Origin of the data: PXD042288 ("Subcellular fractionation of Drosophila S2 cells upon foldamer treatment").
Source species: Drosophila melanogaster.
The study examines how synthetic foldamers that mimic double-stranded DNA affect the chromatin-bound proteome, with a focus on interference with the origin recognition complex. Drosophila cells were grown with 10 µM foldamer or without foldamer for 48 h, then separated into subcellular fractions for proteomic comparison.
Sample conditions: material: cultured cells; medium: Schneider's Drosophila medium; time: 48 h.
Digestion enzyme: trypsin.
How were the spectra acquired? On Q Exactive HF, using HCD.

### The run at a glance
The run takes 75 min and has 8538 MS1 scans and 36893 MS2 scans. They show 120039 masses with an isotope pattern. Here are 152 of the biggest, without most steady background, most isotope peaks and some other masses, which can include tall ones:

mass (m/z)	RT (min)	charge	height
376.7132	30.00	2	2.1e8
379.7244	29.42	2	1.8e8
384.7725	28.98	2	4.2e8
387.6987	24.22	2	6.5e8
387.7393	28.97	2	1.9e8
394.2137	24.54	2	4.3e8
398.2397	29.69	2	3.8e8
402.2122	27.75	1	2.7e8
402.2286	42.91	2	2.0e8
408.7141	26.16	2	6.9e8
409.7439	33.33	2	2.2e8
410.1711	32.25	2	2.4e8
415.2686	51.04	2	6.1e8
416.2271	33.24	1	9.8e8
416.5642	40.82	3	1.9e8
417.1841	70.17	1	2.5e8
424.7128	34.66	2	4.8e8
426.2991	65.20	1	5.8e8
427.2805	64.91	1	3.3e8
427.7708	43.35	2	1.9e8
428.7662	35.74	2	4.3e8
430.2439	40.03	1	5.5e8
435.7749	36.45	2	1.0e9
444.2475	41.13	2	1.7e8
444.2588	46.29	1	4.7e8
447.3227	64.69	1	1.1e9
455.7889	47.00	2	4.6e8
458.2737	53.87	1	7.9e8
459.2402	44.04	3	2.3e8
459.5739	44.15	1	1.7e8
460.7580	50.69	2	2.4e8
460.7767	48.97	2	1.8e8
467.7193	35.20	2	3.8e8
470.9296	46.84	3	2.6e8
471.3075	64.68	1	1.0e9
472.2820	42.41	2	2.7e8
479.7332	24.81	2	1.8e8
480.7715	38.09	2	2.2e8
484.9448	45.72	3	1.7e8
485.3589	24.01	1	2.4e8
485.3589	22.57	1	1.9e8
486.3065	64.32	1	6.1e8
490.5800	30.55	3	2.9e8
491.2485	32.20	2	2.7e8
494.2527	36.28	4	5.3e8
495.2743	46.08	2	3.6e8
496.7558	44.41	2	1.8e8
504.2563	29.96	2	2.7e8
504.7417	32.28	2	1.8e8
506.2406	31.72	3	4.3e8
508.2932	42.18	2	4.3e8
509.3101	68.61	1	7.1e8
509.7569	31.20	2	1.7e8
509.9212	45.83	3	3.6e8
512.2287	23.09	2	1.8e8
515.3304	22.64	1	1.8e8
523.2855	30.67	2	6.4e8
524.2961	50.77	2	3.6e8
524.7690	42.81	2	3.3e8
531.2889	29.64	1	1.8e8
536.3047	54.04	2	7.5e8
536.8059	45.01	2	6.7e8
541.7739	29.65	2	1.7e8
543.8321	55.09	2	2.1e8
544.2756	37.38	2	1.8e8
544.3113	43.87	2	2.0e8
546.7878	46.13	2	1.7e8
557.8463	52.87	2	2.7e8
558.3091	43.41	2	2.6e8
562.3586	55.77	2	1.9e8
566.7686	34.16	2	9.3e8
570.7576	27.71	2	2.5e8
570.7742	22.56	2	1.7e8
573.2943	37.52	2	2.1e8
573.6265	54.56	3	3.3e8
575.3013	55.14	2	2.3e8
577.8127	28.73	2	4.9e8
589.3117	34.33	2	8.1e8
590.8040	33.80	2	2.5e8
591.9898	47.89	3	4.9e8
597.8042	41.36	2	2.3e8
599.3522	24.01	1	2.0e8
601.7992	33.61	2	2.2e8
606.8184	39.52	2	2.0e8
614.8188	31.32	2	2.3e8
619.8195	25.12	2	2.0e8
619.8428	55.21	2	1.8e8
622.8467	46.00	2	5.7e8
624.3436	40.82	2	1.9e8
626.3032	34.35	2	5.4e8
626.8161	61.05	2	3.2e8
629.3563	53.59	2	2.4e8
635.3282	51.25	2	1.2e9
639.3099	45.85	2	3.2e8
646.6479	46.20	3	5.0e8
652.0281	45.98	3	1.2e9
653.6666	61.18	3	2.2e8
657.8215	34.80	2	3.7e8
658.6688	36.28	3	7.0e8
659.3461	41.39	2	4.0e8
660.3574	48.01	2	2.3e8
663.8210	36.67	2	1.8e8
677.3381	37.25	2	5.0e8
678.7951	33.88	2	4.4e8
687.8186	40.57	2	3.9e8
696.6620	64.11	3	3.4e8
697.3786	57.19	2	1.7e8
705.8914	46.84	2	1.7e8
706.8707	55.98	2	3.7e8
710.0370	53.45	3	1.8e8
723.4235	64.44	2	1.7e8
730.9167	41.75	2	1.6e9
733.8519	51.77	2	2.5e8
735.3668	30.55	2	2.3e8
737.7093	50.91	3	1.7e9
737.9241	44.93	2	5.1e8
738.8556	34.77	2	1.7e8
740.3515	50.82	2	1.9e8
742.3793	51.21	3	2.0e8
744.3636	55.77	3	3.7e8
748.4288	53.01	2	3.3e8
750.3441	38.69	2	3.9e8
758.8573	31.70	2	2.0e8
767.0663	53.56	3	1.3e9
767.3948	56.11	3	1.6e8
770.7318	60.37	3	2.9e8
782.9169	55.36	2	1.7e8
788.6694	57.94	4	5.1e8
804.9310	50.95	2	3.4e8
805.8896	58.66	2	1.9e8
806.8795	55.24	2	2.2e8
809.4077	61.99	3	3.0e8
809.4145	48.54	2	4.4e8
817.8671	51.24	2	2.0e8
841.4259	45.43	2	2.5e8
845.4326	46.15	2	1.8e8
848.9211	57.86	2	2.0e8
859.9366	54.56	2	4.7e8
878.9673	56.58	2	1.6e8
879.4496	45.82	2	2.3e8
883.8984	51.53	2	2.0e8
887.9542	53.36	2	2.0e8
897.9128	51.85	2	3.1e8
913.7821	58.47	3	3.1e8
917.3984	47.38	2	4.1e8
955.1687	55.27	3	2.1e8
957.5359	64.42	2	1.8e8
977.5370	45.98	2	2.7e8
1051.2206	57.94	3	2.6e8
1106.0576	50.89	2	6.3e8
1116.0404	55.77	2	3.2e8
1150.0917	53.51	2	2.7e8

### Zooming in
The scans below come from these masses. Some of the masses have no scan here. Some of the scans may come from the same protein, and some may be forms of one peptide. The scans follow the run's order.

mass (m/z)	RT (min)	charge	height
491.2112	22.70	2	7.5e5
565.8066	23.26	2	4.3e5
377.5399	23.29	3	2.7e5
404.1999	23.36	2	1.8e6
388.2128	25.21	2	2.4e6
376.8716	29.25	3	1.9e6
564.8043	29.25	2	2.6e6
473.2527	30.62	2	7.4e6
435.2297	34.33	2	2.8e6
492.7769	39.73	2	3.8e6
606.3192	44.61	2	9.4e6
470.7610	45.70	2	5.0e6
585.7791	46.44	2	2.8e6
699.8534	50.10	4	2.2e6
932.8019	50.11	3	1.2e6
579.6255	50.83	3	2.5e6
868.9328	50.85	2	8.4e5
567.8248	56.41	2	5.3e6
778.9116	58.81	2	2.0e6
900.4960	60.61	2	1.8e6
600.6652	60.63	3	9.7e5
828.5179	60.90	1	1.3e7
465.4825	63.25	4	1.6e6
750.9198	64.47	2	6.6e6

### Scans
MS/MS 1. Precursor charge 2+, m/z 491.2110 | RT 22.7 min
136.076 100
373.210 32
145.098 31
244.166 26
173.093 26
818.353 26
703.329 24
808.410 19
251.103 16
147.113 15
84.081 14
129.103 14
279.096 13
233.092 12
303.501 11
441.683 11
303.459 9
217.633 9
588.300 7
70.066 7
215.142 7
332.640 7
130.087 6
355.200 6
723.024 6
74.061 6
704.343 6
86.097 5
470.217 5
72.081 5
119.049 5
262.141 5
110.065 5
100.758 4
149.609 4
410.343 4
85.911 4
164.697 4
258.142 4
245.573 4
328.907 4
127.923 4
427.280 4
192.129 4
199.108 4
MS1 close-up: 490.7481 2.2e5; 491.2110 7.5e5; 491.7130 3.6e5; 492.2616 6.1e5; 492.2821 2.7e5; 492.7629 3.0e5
Call: YDDTNPEK (confidence 0.99)
Protein: Probable glutamine--tRNA ligase (GlnRS, Q9Y105)
Fragment matches: 147.11: y1 | 373.21: y3 | 588.30: y5 | 703.33: y6 | 818.35: y7 | 279.10: b2 | 129.10: y1-H2O | 130.09: y1-NH3 | 258.14: y2-H2O | 355.20: y3-H2O | 251.10: a2 | 70.07: imm. P | 74.06: imm. T | 84.08: imm. K-NH3 | 136.08: imm. Y

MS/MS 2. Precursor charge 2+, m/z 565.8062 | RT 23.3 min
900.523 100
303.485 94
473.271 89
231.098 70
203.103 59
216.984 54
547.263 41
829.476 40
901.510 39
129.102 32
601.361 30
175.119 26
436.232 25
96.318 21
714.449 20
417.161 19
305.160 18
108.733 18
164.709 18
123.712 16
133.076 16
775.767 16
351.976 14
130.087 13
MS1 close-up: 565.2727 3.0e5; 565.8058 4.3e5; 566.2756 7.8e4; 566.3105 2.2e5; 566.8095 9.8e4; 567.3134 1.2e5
Call: TEADLKPQTK (confidence 0.99)
Protein: Probable glutamine--tRNA ligase (GlnRS, Q9Y105)
Fragment matches: 473.27: y4 | 601.36: y5 | 714.45: y6 | 829.48: y7 | 231.10: b2 | 417.16: b4 | 129.10: y1-H2O | 130.09: y1-NH3 | 203.10: a2

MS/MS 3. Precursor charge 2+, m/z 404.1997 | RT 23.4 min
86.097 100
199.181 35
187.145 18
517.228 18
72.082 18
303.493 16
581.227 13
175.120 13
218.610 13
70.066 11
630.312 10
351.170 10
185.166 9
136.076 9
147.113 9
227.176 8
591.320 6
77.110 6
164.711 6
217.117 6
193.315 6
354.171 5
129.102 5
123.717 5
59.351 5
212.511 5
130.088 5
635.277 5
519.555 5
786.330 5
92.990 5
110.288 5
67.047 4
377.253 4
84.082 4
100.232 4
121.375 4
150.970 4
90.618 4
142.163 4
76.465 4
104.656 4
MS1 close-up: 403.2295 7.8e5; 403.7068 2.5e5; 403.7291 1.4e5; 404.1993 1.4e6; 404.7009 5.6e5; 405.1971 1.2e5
Call: IIDDGM[Oxidation]K (confidence 0.80)
Protein: Receptor expression-enhancing protein (CG8331-RD, F0JAH0), if the peptide is right
Fragment matches: 147.11: y1 | 351.17: y3 | 581.23: y5 | 227.18: b2 | 129.10: y1-H2O | 130.09: y1-NH3 | 517.23: y5-CH4SO | 630.31: y6-CH4SO | 199.18: a2 | 84.08: imm. K-NH3 | 86.10: imm. L/I

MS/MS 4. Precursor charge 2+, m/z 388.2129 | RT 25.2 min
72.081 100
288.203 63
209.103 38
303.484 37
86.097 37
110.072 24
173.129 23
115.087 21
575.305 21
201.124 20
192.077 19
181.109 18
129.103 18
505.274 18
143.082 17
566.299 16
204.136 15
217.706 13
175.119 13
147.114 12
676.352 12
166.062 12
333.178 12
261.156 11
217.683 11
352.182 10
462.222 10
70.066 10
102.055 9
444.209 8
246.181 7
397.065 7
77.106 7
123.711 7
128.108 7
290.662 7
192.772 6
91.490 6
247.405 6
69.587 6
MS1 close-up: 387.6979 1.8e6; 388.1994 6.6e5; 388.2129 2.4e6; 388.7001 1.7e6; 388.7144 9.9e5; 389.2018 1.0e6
Call: VTLEEGK (confidence 0.99)
Protein: Probable glutamine--tRNA ligase (GlnRS, Q9Y105)
Fragment matches: 147.11: y1 | 204.14: y2 | 333.18: y3 | 462.22: y4 | 575.31: y5 | 676.35: y6 | 201.12: b2 | 129.10: y1-H2O | 444.21: y4-H2O | 173.13: a2 | 72.08: imm. V | 86.10: imm. L/I | 102.06: imm. E

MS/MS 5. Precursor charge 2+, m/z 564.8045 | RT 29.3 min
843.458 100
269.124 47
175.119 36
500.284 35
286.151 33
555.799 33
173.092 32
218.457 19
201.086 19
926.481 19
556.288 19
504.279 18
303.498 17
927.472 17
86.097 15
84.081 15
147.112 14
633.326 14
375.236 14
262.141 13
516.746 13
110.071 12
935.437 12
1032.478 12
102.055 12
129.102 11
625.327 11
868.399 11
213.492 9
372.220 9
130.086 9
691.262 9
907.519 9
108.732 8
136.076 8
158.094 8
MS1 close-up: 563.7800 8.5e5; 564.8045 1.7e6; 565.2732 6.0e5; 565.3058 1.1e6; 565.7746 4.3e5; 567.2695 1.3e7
Call: ERPIEESLR (confidence 0.99)
Protein: Probable glutamine--tRNA ligase (GlnRS, Q9Y105)
Fragment matches: 175.12: y1 | 375.24: y3 | 504.28: y4 | 633.33: y5 | 843.46: y7 | 500.28: y8++ | 286.15: b2 | 625.33: b5 | 158.09: y1-NH3 | 269.12: b2-NH3 | 102.06: a1 | 555.80: p-H2O++ | 556.29: p-NH3++ | 86.10: imm. L/I

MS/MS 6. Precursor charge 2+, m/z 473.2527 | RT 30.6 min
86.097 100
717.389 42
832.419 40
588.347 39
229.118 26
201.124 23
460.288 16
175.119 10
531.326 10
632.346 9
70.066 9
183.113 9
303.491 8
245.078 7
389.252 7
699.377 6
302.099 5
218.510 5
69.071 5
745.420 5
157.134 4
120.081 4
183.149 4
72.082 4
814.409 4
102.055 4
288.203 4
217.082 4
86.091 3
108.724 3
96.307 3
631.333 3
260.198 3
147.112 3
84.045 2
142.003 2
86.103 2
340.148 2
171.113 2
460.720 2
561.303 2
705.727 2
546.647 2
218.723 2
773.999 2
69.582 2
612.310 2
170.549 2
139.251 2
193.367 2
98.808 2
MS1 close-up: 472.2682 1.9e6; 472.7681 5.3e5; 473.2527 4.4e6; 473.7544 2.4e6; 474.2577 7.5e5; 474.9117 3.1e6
Call: IDEGAATLR (confidence 0.99)
Protein: Probable glutamine--tRNA ligase (GlnRS, Q9Y105)
Fragment matches: 175.12: y1 | 288.20: y2 | 389.25: y3 | 460.29: y4 | 531.33: y5 | 588.35: y6 | 717.39: y7 | 832.42: y8 | 229.12: b2 | 699.38: y7-H2O | 814.41: y8-H2O | 340.15: b3-H2O | 201.12: a2 | 217.08: int. DE-CO | 245.08: int. DE | 302.10: int. DEG | 84.05: imm. E-H2O | 86.10: imm. L/I | 102.06: imm. E

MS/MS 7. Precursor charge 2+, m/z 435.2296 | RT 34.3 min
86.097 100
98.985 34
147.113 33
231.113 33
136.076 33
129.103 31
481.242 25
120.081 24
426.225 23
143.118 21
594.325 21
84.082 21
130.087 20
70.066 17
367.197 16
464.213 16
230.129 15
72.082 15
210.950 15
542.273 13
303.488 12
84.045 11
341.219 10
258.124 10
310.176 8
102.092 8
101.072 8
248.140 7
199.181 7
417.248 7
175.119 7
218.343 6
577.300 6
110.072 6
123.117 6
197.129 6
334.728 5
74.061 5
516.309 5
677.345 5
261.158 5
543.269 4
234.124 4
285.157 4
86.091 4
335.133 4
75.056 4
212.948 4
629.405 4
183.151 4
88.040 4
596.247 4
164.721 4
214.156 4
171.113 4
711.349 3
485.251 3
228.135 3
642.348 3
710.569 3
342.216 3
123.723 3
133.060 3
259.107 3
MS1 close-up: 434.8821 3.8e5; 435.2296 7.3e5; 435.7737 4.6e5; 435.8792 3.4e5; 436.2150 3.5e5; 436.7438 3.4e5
Call: QFLNGYK (confidence 0.98)
Protein: Receptor expression-enhancing protein (CG8331-RD, F0JAH0)
Fragment matches: 147.11: y1 | 310.18: y2 | 367.20: y3 | 481.24: y4 | 594.33: y5 | 129.10: y1-H2O | 130.09: y1-NH3 | 464.21: y4-NH3 | 577.30: y5-NH3 | 258.12: b2-H2O | 259.11: b2-NH3 | 485.25: b4-H2O | 542.27: b5-H2O | 101.07: a1 | 248.14: a2 | 426.23: p-H2O++ | 228.14: int. LN | 261.16: int. FL | 285.16: int. LNG | 335.13: int. NGY | 84.05: imm. Q-NH3 | 84.08: imm. K-NH3 | 86.10: imm. L/I | 120.08: imm. F | 136.08: imm. Y

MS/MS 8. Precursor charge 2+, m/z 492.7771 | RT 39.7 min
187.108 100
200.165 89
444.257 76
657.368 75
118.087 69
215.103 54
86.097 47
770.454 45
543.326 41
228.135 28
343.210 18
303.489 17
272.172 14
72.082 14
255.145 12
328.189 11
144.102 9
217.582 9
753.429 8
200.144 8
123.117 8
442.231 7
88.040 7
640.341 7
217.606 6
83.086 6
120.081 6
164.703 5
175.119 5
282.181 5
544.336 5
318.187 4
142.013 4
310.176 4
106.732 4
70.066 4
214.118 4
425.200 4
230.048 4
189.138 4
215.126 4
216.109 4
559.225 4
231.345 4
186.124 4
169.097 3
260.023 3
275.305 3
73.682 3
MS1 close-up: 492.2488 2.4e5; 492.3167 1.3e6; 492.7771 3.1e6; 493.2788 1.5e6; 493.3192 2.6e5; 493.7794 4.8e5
Call: DVLNVTAPR (confidence 0.99)
Protein: Probable glutamine--tRNA ligase (GlnRS, Q9Y105)
Fragment matches: 175.12: y1 | 272.17: y2 | 343.21: y3 | 444.26: y4 | 543.33: y5 | 657.37: y6 | 770.45: y7 | 215.10: b2 | 328.19: b3 | 442.23: b4 | 255.15: y2-NH3 | 214.12: y4-NH3++ | 640.34: y6-NH3 | 753.43: y7-NH3 | 310.18: b3-H2O | 425.20: b4-NH3 | 88.04: a1 | 187.11: a2 | 169.10: int. AP | 228.14: int. LN | 70.07: imm. P | 72.08: imm. V | 86.10: imm. L/I

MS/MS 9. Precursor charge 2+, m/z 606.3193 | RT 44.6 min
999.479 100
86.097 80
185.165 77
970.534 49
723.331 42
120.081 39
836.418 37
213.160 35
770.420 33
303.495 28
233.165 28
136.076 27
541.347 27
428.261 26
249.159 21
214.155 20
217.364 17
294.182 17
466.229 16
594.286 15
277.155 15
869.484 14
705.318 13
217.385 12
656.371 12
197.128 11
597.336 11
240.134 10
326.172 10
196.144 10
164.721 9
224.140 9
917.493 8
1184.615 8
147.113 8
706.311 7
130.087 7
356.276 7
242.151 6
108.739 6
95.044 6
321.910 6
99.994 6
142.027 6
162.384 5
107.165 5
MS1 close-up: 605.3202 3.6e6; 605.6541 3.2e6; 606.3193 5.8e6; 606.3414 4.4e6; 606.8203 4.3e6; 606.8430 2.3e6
Call: VIYIEQGDFK (confidence 0.99)
Protein: Probable glutamine--tRNA ligase (GlnRS, Q9Y105)
Fragment matches: 147.11: y1 | 294.18: y2 | 466.23: y4 | 594.29: y5 | 723.33: y6 | 836.42: y7 | 999.48: y8 | 213.16: b2 | 130.09: y1-NH3 | 277.16: y2-NH3 | 705.32: y6-H2O | 706.31: y6-NH3 | 185.17: a2 | 86.10: imm. L/I | 120.08: imm. F | 136.08: imm. Y

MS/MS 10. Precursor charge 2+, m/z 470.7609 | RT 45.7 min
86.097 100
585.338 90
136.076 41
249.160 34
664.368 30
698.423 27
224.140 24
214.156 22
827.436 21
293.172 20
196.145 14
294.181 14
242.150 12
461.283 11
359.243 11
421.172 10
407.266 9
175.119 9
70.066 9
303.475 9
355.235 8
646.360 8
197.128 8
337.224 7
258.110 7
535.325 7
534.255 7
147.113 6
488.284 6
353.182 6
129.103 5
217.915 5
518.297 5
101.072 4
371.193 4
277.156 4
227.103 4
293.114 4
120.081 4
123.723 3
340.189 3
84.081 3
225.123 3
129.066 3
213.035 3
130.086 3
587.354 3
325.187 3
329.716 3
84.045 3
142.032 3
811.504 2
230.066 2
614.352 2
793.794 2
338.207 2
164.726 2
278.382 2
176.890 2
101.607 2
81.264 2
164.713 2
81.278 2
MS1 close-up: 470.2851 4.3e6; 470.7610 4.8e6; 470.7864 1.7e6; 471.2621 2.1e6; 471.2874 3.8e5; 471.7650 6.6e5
Call: LYEQLFK (confidence 0.99)
Protein: Probable glutamine--tRNA ligase (GlnRS, Q9Y105)
Fragment matches: 147.11: y1 | 294.18: y2 | 407.27: y3 | 535.33: y4 | 664.37: y5 | 827.44: y6 | 277.16: b2 | 534.26: b4 | 129.10: y1-H2O | 130.09: y1-NH3 | 518.30: y4-NH3 | 646.36: y5-H2O | 249.16: a2 | 258.11: int. EQ | 293.11: int. YE | 353.18: int. EQL-H2O | 371.19: int. EQL | 421.17: int. YEQ | 84.05: imm. E-H2O | 84.08: imm. K-NH3 | 86.10: imm. L/I | 101.07: imm. Q | 120.08: imm. F | 136.08: imm. Y
Probably mixed in: QLLPELAR, charge 2, m/z 470.28; its peaks: 175.12: y1 | 242.15: b2 | 355.24: b3 | 359.24: y3 | 488.28: y4 | 585.34: y5 | 698.42: y6 | 811.50: y7

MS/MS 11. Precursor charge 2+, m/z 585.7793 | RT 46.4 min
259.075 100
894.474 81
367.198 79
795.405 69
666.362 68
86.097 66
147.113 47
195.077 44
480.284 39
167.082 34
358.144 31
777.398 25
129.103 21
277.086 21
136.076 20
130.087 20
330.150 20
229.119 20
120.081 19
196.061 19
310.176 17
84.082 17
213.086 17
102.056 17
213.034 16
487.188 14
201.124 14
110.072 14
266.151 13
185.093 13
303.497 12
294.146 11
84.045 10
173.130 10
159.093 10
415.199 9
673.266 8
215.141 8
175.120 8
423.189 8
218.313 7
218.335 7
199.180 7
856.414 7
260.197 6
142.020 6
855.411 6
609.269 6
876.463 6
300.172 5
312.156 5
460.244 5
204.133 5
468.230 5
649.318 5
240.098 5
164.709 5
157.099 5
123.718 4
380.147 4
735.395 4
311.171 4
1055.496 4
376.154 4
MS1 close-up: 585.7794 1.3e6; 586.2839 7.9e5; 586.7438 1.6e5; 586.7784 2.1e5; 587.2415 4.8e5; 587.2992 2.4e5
Call: EM[Oxidation]VEWLGYK (confidence 0.99)
Protein: Probable glutamine--tRNA ligase (GlnRS, Q9Y105)
Fragment matches: 147.11: y1 | 310.18: y2 | 367.20: y3 | 480.28: y4 | 666.36: y5 | 795.41: y6 | 894.47: y7 | 277.09: b2 | 376.15: b3 | 129.10: y1-H2O | 130.09: y1-NH3 | 777.40: y6-H2O | 876.46: y7-H2O | 213.09: b2-CH4SO | 259.08: b2-H2O | 312.16: b3-CH4SO | 358.14: b3-H2O | 487.19: b4-H2O | 673.27: b5-H2O | 102.06: a1 | 201.12: int. VE-CO | 229.12: int. VE | 300.17: int. WL | 415.20: int. VEW | 84.05: imm. E-H2O | 84.08: imm. K-NH3 | 86.10: imm. L/I | 136.08: imm. Y | 159.09: imm. W

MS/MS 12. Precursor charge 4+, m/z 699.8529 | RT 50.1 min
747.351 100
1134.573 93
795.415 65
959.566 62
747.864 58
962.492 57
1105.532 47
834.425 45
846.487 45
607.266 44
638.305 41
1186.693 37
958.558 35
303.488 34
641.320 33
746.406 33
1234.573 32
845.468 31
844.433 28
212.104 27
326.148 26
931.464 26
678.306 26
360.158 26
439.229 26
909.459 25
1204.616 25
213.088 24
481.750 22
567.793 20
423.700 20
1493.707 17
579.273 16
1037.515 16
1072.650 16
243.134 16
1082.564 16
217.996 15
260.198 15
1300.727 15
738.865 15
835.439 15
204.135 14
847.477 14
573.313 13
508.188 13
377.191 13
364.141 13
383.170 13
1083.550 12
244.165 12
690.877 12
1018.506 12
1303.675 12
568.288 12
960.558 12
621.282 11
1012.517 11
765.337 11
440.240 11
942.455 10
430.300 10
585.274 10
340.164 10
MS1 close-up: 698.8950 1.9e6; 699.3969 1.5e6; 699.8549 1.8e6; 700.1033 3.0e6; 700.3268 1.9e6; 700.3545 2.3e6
Call: NFPHAAPVQLEVPDFPQNPQQGTHK (confidence 0.90)
Protein: Probable glutamine--tRNA ligase (GlnRS, Q9Y105)
Fragment matches: 795.42: y7 | 909.46: y8 | 1037.52: y9 | 1134.57: y10 | 567.79: y10++ | 641.32: y11++ | 1493.71: y13 | 747.35: y13++ | 638.31: b6 | 834.43: b8 | 962.49: b9 | 481.75: b9++ | 1204.62: b11 | 1303.68: b12 | 621.28: b6-NH3 | 1105.53: b20-NH3++ | 340.16: int. PQN | 360.16: int. PDF | 573.31: int. PHAAPV

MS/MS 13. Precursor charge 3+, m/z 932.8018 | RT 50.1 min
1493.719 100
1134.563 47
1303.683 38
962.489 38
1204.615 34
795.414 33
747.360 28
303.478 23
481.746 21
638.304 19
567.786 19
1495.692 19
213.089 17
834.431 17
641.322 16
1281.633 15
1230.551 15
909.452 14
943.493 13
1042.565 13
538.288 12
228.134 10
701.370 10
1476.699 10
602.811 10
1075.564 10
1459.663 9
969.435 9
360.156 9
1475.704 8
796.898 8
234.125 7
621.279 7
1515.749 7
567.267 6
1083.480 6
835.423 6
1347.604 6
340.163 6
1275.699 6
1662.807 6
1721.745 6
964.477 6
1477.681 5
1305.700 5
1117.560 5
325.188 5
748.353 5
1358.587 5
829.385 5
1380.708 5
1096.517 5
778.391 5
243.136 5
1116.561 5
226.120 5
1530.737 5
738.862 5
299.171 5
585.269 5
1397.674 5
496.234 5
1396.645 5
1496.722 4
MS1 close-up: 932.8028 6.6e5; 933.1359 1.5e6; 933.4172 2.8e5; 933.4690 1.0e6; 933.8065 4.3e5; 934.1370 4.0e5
The same neutral mass as scan 12, at another charge and at about the same time. The peaks in common include that scan's b12, y7, y8, y10, y10++, y11++, y13 and y13++.
Call: NFPHAAPVQLEVPDFPQNPQQGTHK (confidence 0.99)
Protein: Probable glutamine--tRNA ligase (GlnRS, Q9Y105)
Fragment matches: 795.41: y7 | 909.45: y8 | 1134.56: y10 | 567.79: y10++ | 1281.63: y11 | 641.32: y11++ | 1396.65: y12 | 1493.72: y13 | 747.36: y13++ | 796.90: y14++ | 496.23: b4 | 567.27: b5 | 638.30: b6 | 834.43: b8 | 962.49: b9 | 481.75: b9++ | 1075.56: b10 | 538.29: b10++ | 1204.62: b11 | 602.81: b11++ | 1303.68: b12 | 1515.75: b14 | 1662.81: b15 | 778.39: y7-NH3 | 1116.56: y10-H2O | 1475.70: y13-H2O | 1476.70: y13-NH3 | 621.28: b6-NH3 | 234.13: a2 | 213.09: int. PD | 226.12: int. PQ | 228.13: int. VQ | 243.14: int. LE | 325.19: int. PVQ | 340.16: int. PQN | 360.16: int. PDF | 585.27: int. PDFPQ | 1117.56: y10-H2O 13C

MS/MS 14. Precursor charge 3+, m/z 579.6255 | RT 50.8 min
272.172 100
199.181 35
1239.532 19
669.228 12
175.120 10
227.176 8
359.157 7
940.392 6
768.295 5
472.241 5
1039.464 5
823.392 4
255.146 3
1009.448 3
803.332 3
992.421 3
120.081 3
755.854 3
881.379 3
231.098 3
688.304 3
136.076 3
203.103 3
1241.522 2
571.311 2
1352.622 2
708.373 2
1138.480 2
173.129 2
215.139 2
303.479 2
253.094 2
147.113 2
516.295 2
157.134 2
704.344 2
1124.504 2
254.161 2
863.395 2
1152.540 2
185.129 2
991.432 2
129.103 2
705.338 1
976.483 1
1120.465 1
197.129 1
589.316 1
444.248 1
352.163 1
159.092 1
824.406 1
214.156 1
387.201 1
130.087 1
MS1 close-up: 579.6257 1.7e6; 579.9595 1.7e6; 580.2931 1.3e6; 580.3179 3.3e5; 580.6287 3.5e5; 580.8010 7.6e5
Call: LITEQIVHDWDDPR (confidence 0.99)
Protein: Probable glutamine--tRNA ligase (GlnRS, Q9Y105)
Fragment matches: 175.12: y1 | 272.17: y2 | 387.20: y3 | 688.30: y5 | 803.33: y6 | 940.39: y7 | 1039.46: y8 | 1152.54: y9 | 705.34: y11++ | 755.85: y12++ | 227.18: b2 | 254.16: y2-H2O | 255.15: y2-NH3 | 199.18: a2 | 197.13: int. IT-H2O | 203.10: int. TE-CO | 215.14: int. IT | 231.10: int. TE | 253.09: int. HD | 352.16: int. VHD | 359.16: int. TEQ | 472.24: int. ITEQ | 159.09: imm. W

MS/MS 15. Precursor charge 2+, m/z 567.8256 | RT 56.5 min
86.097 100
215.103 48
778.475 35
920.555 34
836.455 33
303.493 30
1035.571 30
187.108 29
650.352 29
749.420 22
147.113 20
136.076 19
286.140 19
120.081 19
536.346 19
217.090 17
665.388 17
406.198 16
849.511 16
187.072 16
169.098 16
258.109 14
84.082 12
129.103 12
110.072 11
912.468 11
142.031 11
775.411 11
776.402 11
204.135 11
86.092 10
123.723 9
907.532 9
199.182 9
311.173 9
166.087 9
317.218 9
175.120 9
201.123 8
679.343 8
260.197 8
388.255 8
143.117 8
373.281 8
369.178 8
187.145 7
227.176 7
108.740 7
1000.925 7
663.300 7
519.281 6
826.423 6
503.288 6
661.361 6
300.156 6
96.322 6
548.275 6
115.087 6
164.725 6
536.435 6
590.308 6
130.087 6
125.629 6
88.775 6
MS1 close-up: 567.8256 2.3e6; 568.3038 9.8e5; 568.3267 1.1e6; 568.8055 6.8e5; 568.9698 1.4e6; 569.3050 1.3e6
Call: VDAALEYLLK (confidence 0.99)
Protein: Probable glutamine--tRNA ligase (GlnRS, Q9Y105)
Fragment matches: 147.11: y1 | 260.20: y2 | 373.28: y3 | 536.35: y4 | 665.39: y5 | 778.48: y6 | 849.51: y7 | 920.56: y8 | 1035.57: y9 | 215.10: b2 | 286.14: b3 | 129.10: y1-H2O | 130.09: y1-NH3 | 187.11: a2 | 199.18: int. LL-CO | 227.18: int. LL | 258.11: int. DAA | 406.20: int. LEY | 519.28: int. LEYL | 84.08: imm. K-NH3 | 86.10: imm. L/I | 136.08: imm. Y
Probably mixed in: ADLSVFDALGK, charge 2, m/z 568.30; its peaks: 187.07: b2 | 204.14: y2 | 300.16: b3 | 317.22: y3 | 388.26: y4 | 650.35: y6 | 749.42: y7 | 836.46: y8

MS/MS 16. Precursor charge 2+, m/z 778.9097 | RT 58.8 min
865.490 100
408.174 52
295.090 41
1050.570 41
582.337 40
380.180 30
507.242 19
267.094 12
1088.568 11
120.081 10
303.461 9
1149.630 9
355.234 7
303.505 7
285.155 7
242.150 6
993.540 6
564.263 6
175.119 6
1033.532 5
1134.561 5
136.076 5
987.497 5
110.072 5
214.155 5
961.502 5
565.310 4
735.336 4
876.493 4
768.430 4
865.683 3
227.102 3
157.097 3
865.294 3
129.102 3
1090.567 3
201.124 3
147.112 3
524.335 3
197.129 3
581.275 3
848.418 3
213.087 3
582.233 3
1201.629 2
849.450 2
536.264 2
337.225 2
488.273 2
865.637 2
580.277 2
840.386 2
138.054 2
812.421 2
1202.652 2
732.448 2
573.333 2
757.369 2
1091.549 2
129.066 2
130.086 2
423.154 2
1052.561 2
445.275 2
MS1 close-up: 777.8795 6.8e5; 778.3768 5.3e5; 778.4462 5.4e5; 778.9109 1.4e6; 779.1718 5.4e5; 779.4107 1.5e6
Call: not identified
Some peaks fit a peptide that may have been co-isolated: QLILPDFGVQGQLK, charge 2, m/z 778.45; its peaks: 147.11: y1 | 242.15: b2 | 355.23: b3 | 445.28: y4 | 573.33: y5 | 876.49: y8 | 1088.57: y10

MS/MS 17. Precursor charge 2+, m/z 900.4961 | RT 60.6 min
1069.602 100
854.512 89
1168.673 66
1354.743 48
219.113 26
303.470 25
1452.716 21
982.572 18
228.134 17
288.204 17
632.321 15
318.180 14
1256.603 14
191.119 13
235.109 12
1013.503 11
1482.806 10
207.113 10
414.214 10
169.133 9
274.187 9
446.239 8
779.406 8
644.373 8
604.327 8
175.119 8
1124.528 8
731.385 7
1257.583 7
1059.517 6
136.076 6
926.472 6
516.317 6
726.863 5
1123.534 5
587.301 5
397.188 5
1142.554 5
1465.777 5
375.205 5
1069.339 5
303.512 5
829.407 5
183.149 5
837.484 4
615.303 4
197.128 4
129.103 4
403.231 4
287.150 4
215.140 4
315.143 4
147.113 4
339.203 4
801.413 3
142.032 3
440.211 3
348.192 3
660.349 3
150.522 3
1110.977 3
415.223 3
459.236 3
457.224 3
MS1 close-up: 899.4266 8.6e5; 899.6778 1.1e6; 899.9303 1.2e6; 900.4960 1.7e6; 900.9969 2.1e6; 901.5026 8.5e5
Call: AFVQWVSQPIQLEVR (confidence 0.99)
Protein: Probable glutamine--tRNA ligase (GlnRS, Q9Y105)
Fragment matches: 175.12: y1 | 274.19: y2 | 403.23: y3 | 516.32: y4 | 644.37: y5 | 854.51: y7 | 982.57: y8 | 1069.60: y9 | 1168.67: y10 | 1354.74: y11 | 1482.81: y12 | 219.11: b2 | 318.18: b3 | 446.24: b4 | 632.32: b5 | 731.39: b6 | 837.48: y7-NH3 | 1465.78: y12-NH3 | 191.12: a2 | 604.33: a5 | 228.13: int. VQ | 287.15: int. QW-CO | 315.14: int. QW | 339.20: int. QPI | 375.21: int. FVQ | 414.21: int. VQW
Probably mixed in: AYLPVNESFGFTADLR, charge 2, m/z 900.45; its peaks: 235.11: b2 | 288.20: y2 | 348.19: b3 | 779.41: y7 | 926.47: y8 | 1013.50: y9 | 1142.55: y10 | 1452.72: y13

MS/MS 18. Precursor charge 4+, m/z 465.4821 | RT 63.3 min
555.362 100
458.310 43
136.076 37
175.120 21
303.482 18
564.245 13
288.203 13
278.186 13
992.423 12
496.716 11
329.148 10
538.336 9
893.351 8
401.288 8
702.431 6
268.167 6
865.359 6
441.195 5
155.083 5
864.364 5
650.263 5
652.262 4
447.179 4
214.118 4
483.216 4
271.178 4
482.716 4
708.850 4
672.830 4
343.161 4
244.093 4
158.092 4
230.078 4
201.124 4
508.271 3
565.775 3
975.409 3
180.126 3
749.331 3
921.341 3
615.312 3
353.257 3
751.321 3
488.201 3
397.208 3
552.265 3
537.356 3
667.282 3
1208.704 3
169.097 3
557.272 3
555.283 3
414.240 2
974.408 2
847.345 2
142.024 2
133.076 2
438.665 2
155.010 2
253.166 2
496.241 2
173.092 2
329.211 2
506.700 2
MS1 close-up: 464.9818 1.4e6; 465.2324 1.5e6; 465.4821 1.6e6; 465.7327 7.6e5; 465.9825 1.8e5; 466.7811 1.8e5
Call: no peptide assigned

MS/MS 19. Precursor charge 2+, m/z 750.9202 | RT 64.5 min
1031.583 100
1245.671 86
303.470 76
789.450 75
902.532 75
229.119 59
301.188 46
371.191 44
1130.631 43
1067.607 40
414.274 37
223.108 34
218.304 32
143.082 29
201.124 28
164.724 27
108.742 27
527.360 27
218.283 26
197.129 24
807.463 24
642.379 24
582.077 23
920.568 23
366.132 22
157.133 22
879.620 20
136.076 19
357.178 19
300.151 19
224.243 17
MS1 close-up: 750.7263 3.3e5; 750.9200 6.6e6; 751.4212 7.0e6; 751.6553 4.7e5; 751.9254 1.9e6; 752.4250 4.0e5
Call: AAIDVEIFDLLGPK (confidence 0.99)
Protein: Probable glutamine--tRNA ligase (GlnRS, Q9Y105)
Fragment matches: 301.19: y3 | 414.27: y4 | 527.36: y5 | 642.38: y6 | 789.45: y7 | 902.53: y8 | 1031.58: y9 | 1130.63: y10 | 1245.67: y11 | 143.08: b2 | 371.19: b4 | 201.12: int. ID-CO | 229.12: int. ID

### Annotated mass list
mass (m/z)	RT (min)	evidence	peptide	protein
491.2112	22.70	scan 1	YDDTNPEK	GlnRS
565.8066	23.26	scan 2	TEADLKPQTK	GlnRS
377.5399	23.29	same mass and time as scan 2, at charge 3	TEADLKPQTK	GlnRS
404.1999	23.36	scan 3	IIDDGM[Oxidation]K (uncertain)	Receptor expression-enhancing protein (F0JAH0), if the peptide is right
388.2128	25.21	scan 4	VTLEEGK	GlnRS
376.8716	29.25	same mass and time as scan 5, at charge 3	ERPIEESLR	GlnRS
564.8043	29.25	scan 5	ERPIEESLR	GlnRS
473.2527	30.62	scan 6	IDEGAATLR	GlnRS
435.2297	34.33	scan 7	QFLNGYK	Receptor expression-enhancing protein (F0JAH0)
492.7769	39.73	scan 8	DVLNVTAPR	GlnRS
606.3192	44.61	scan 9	VIYIEQGDFK	GlnRS
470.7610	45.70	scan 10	LYEQLFK	GlnRS
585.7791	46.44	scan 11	EM[Oxidation]VEWLGYK	GlnRS
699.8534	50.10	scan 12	NFPHAAPVQLEVPDFPQNPQQGTHK	GlnRS
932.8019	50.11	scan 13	NFPHAAPVQLEVPDFPQNPQQGTHK	GlnRS
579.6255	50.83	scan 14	LITEQIVHDWDDPR	GlnRS
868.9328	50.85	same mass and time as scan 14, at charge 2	LITEQIVHDWDDPR	GlnRS
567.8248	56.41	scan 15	VDAALEYLLK	GlnRS
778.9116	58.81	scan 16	unknown	-
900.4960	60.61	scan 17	AFVQWVSQPIQLEVR	GlnRS
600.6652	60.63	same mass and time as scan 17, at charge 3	AFVQWVSQPIQLEVR	GlnRS
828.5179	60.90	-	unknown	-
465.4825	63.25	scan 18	unknown	-
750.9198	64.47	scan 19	AAIDVEIFDLLGPK	GlnRS

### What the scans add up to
- Scans 1, 2, 4, 5, 6, 8, 9, 10, 11, 12, 13, 14, 15, 17 and 19: 14 peptides of Probable glutamine--tRNA ligase (GlnRS, Q9Y105). These scans cover residues 86-95, 170-193, 305-312, 323-331, 380-388, 398-406, 409-415, 505-518, 562-570, 584-608, 614-623 and 680-701 of its 778 residues.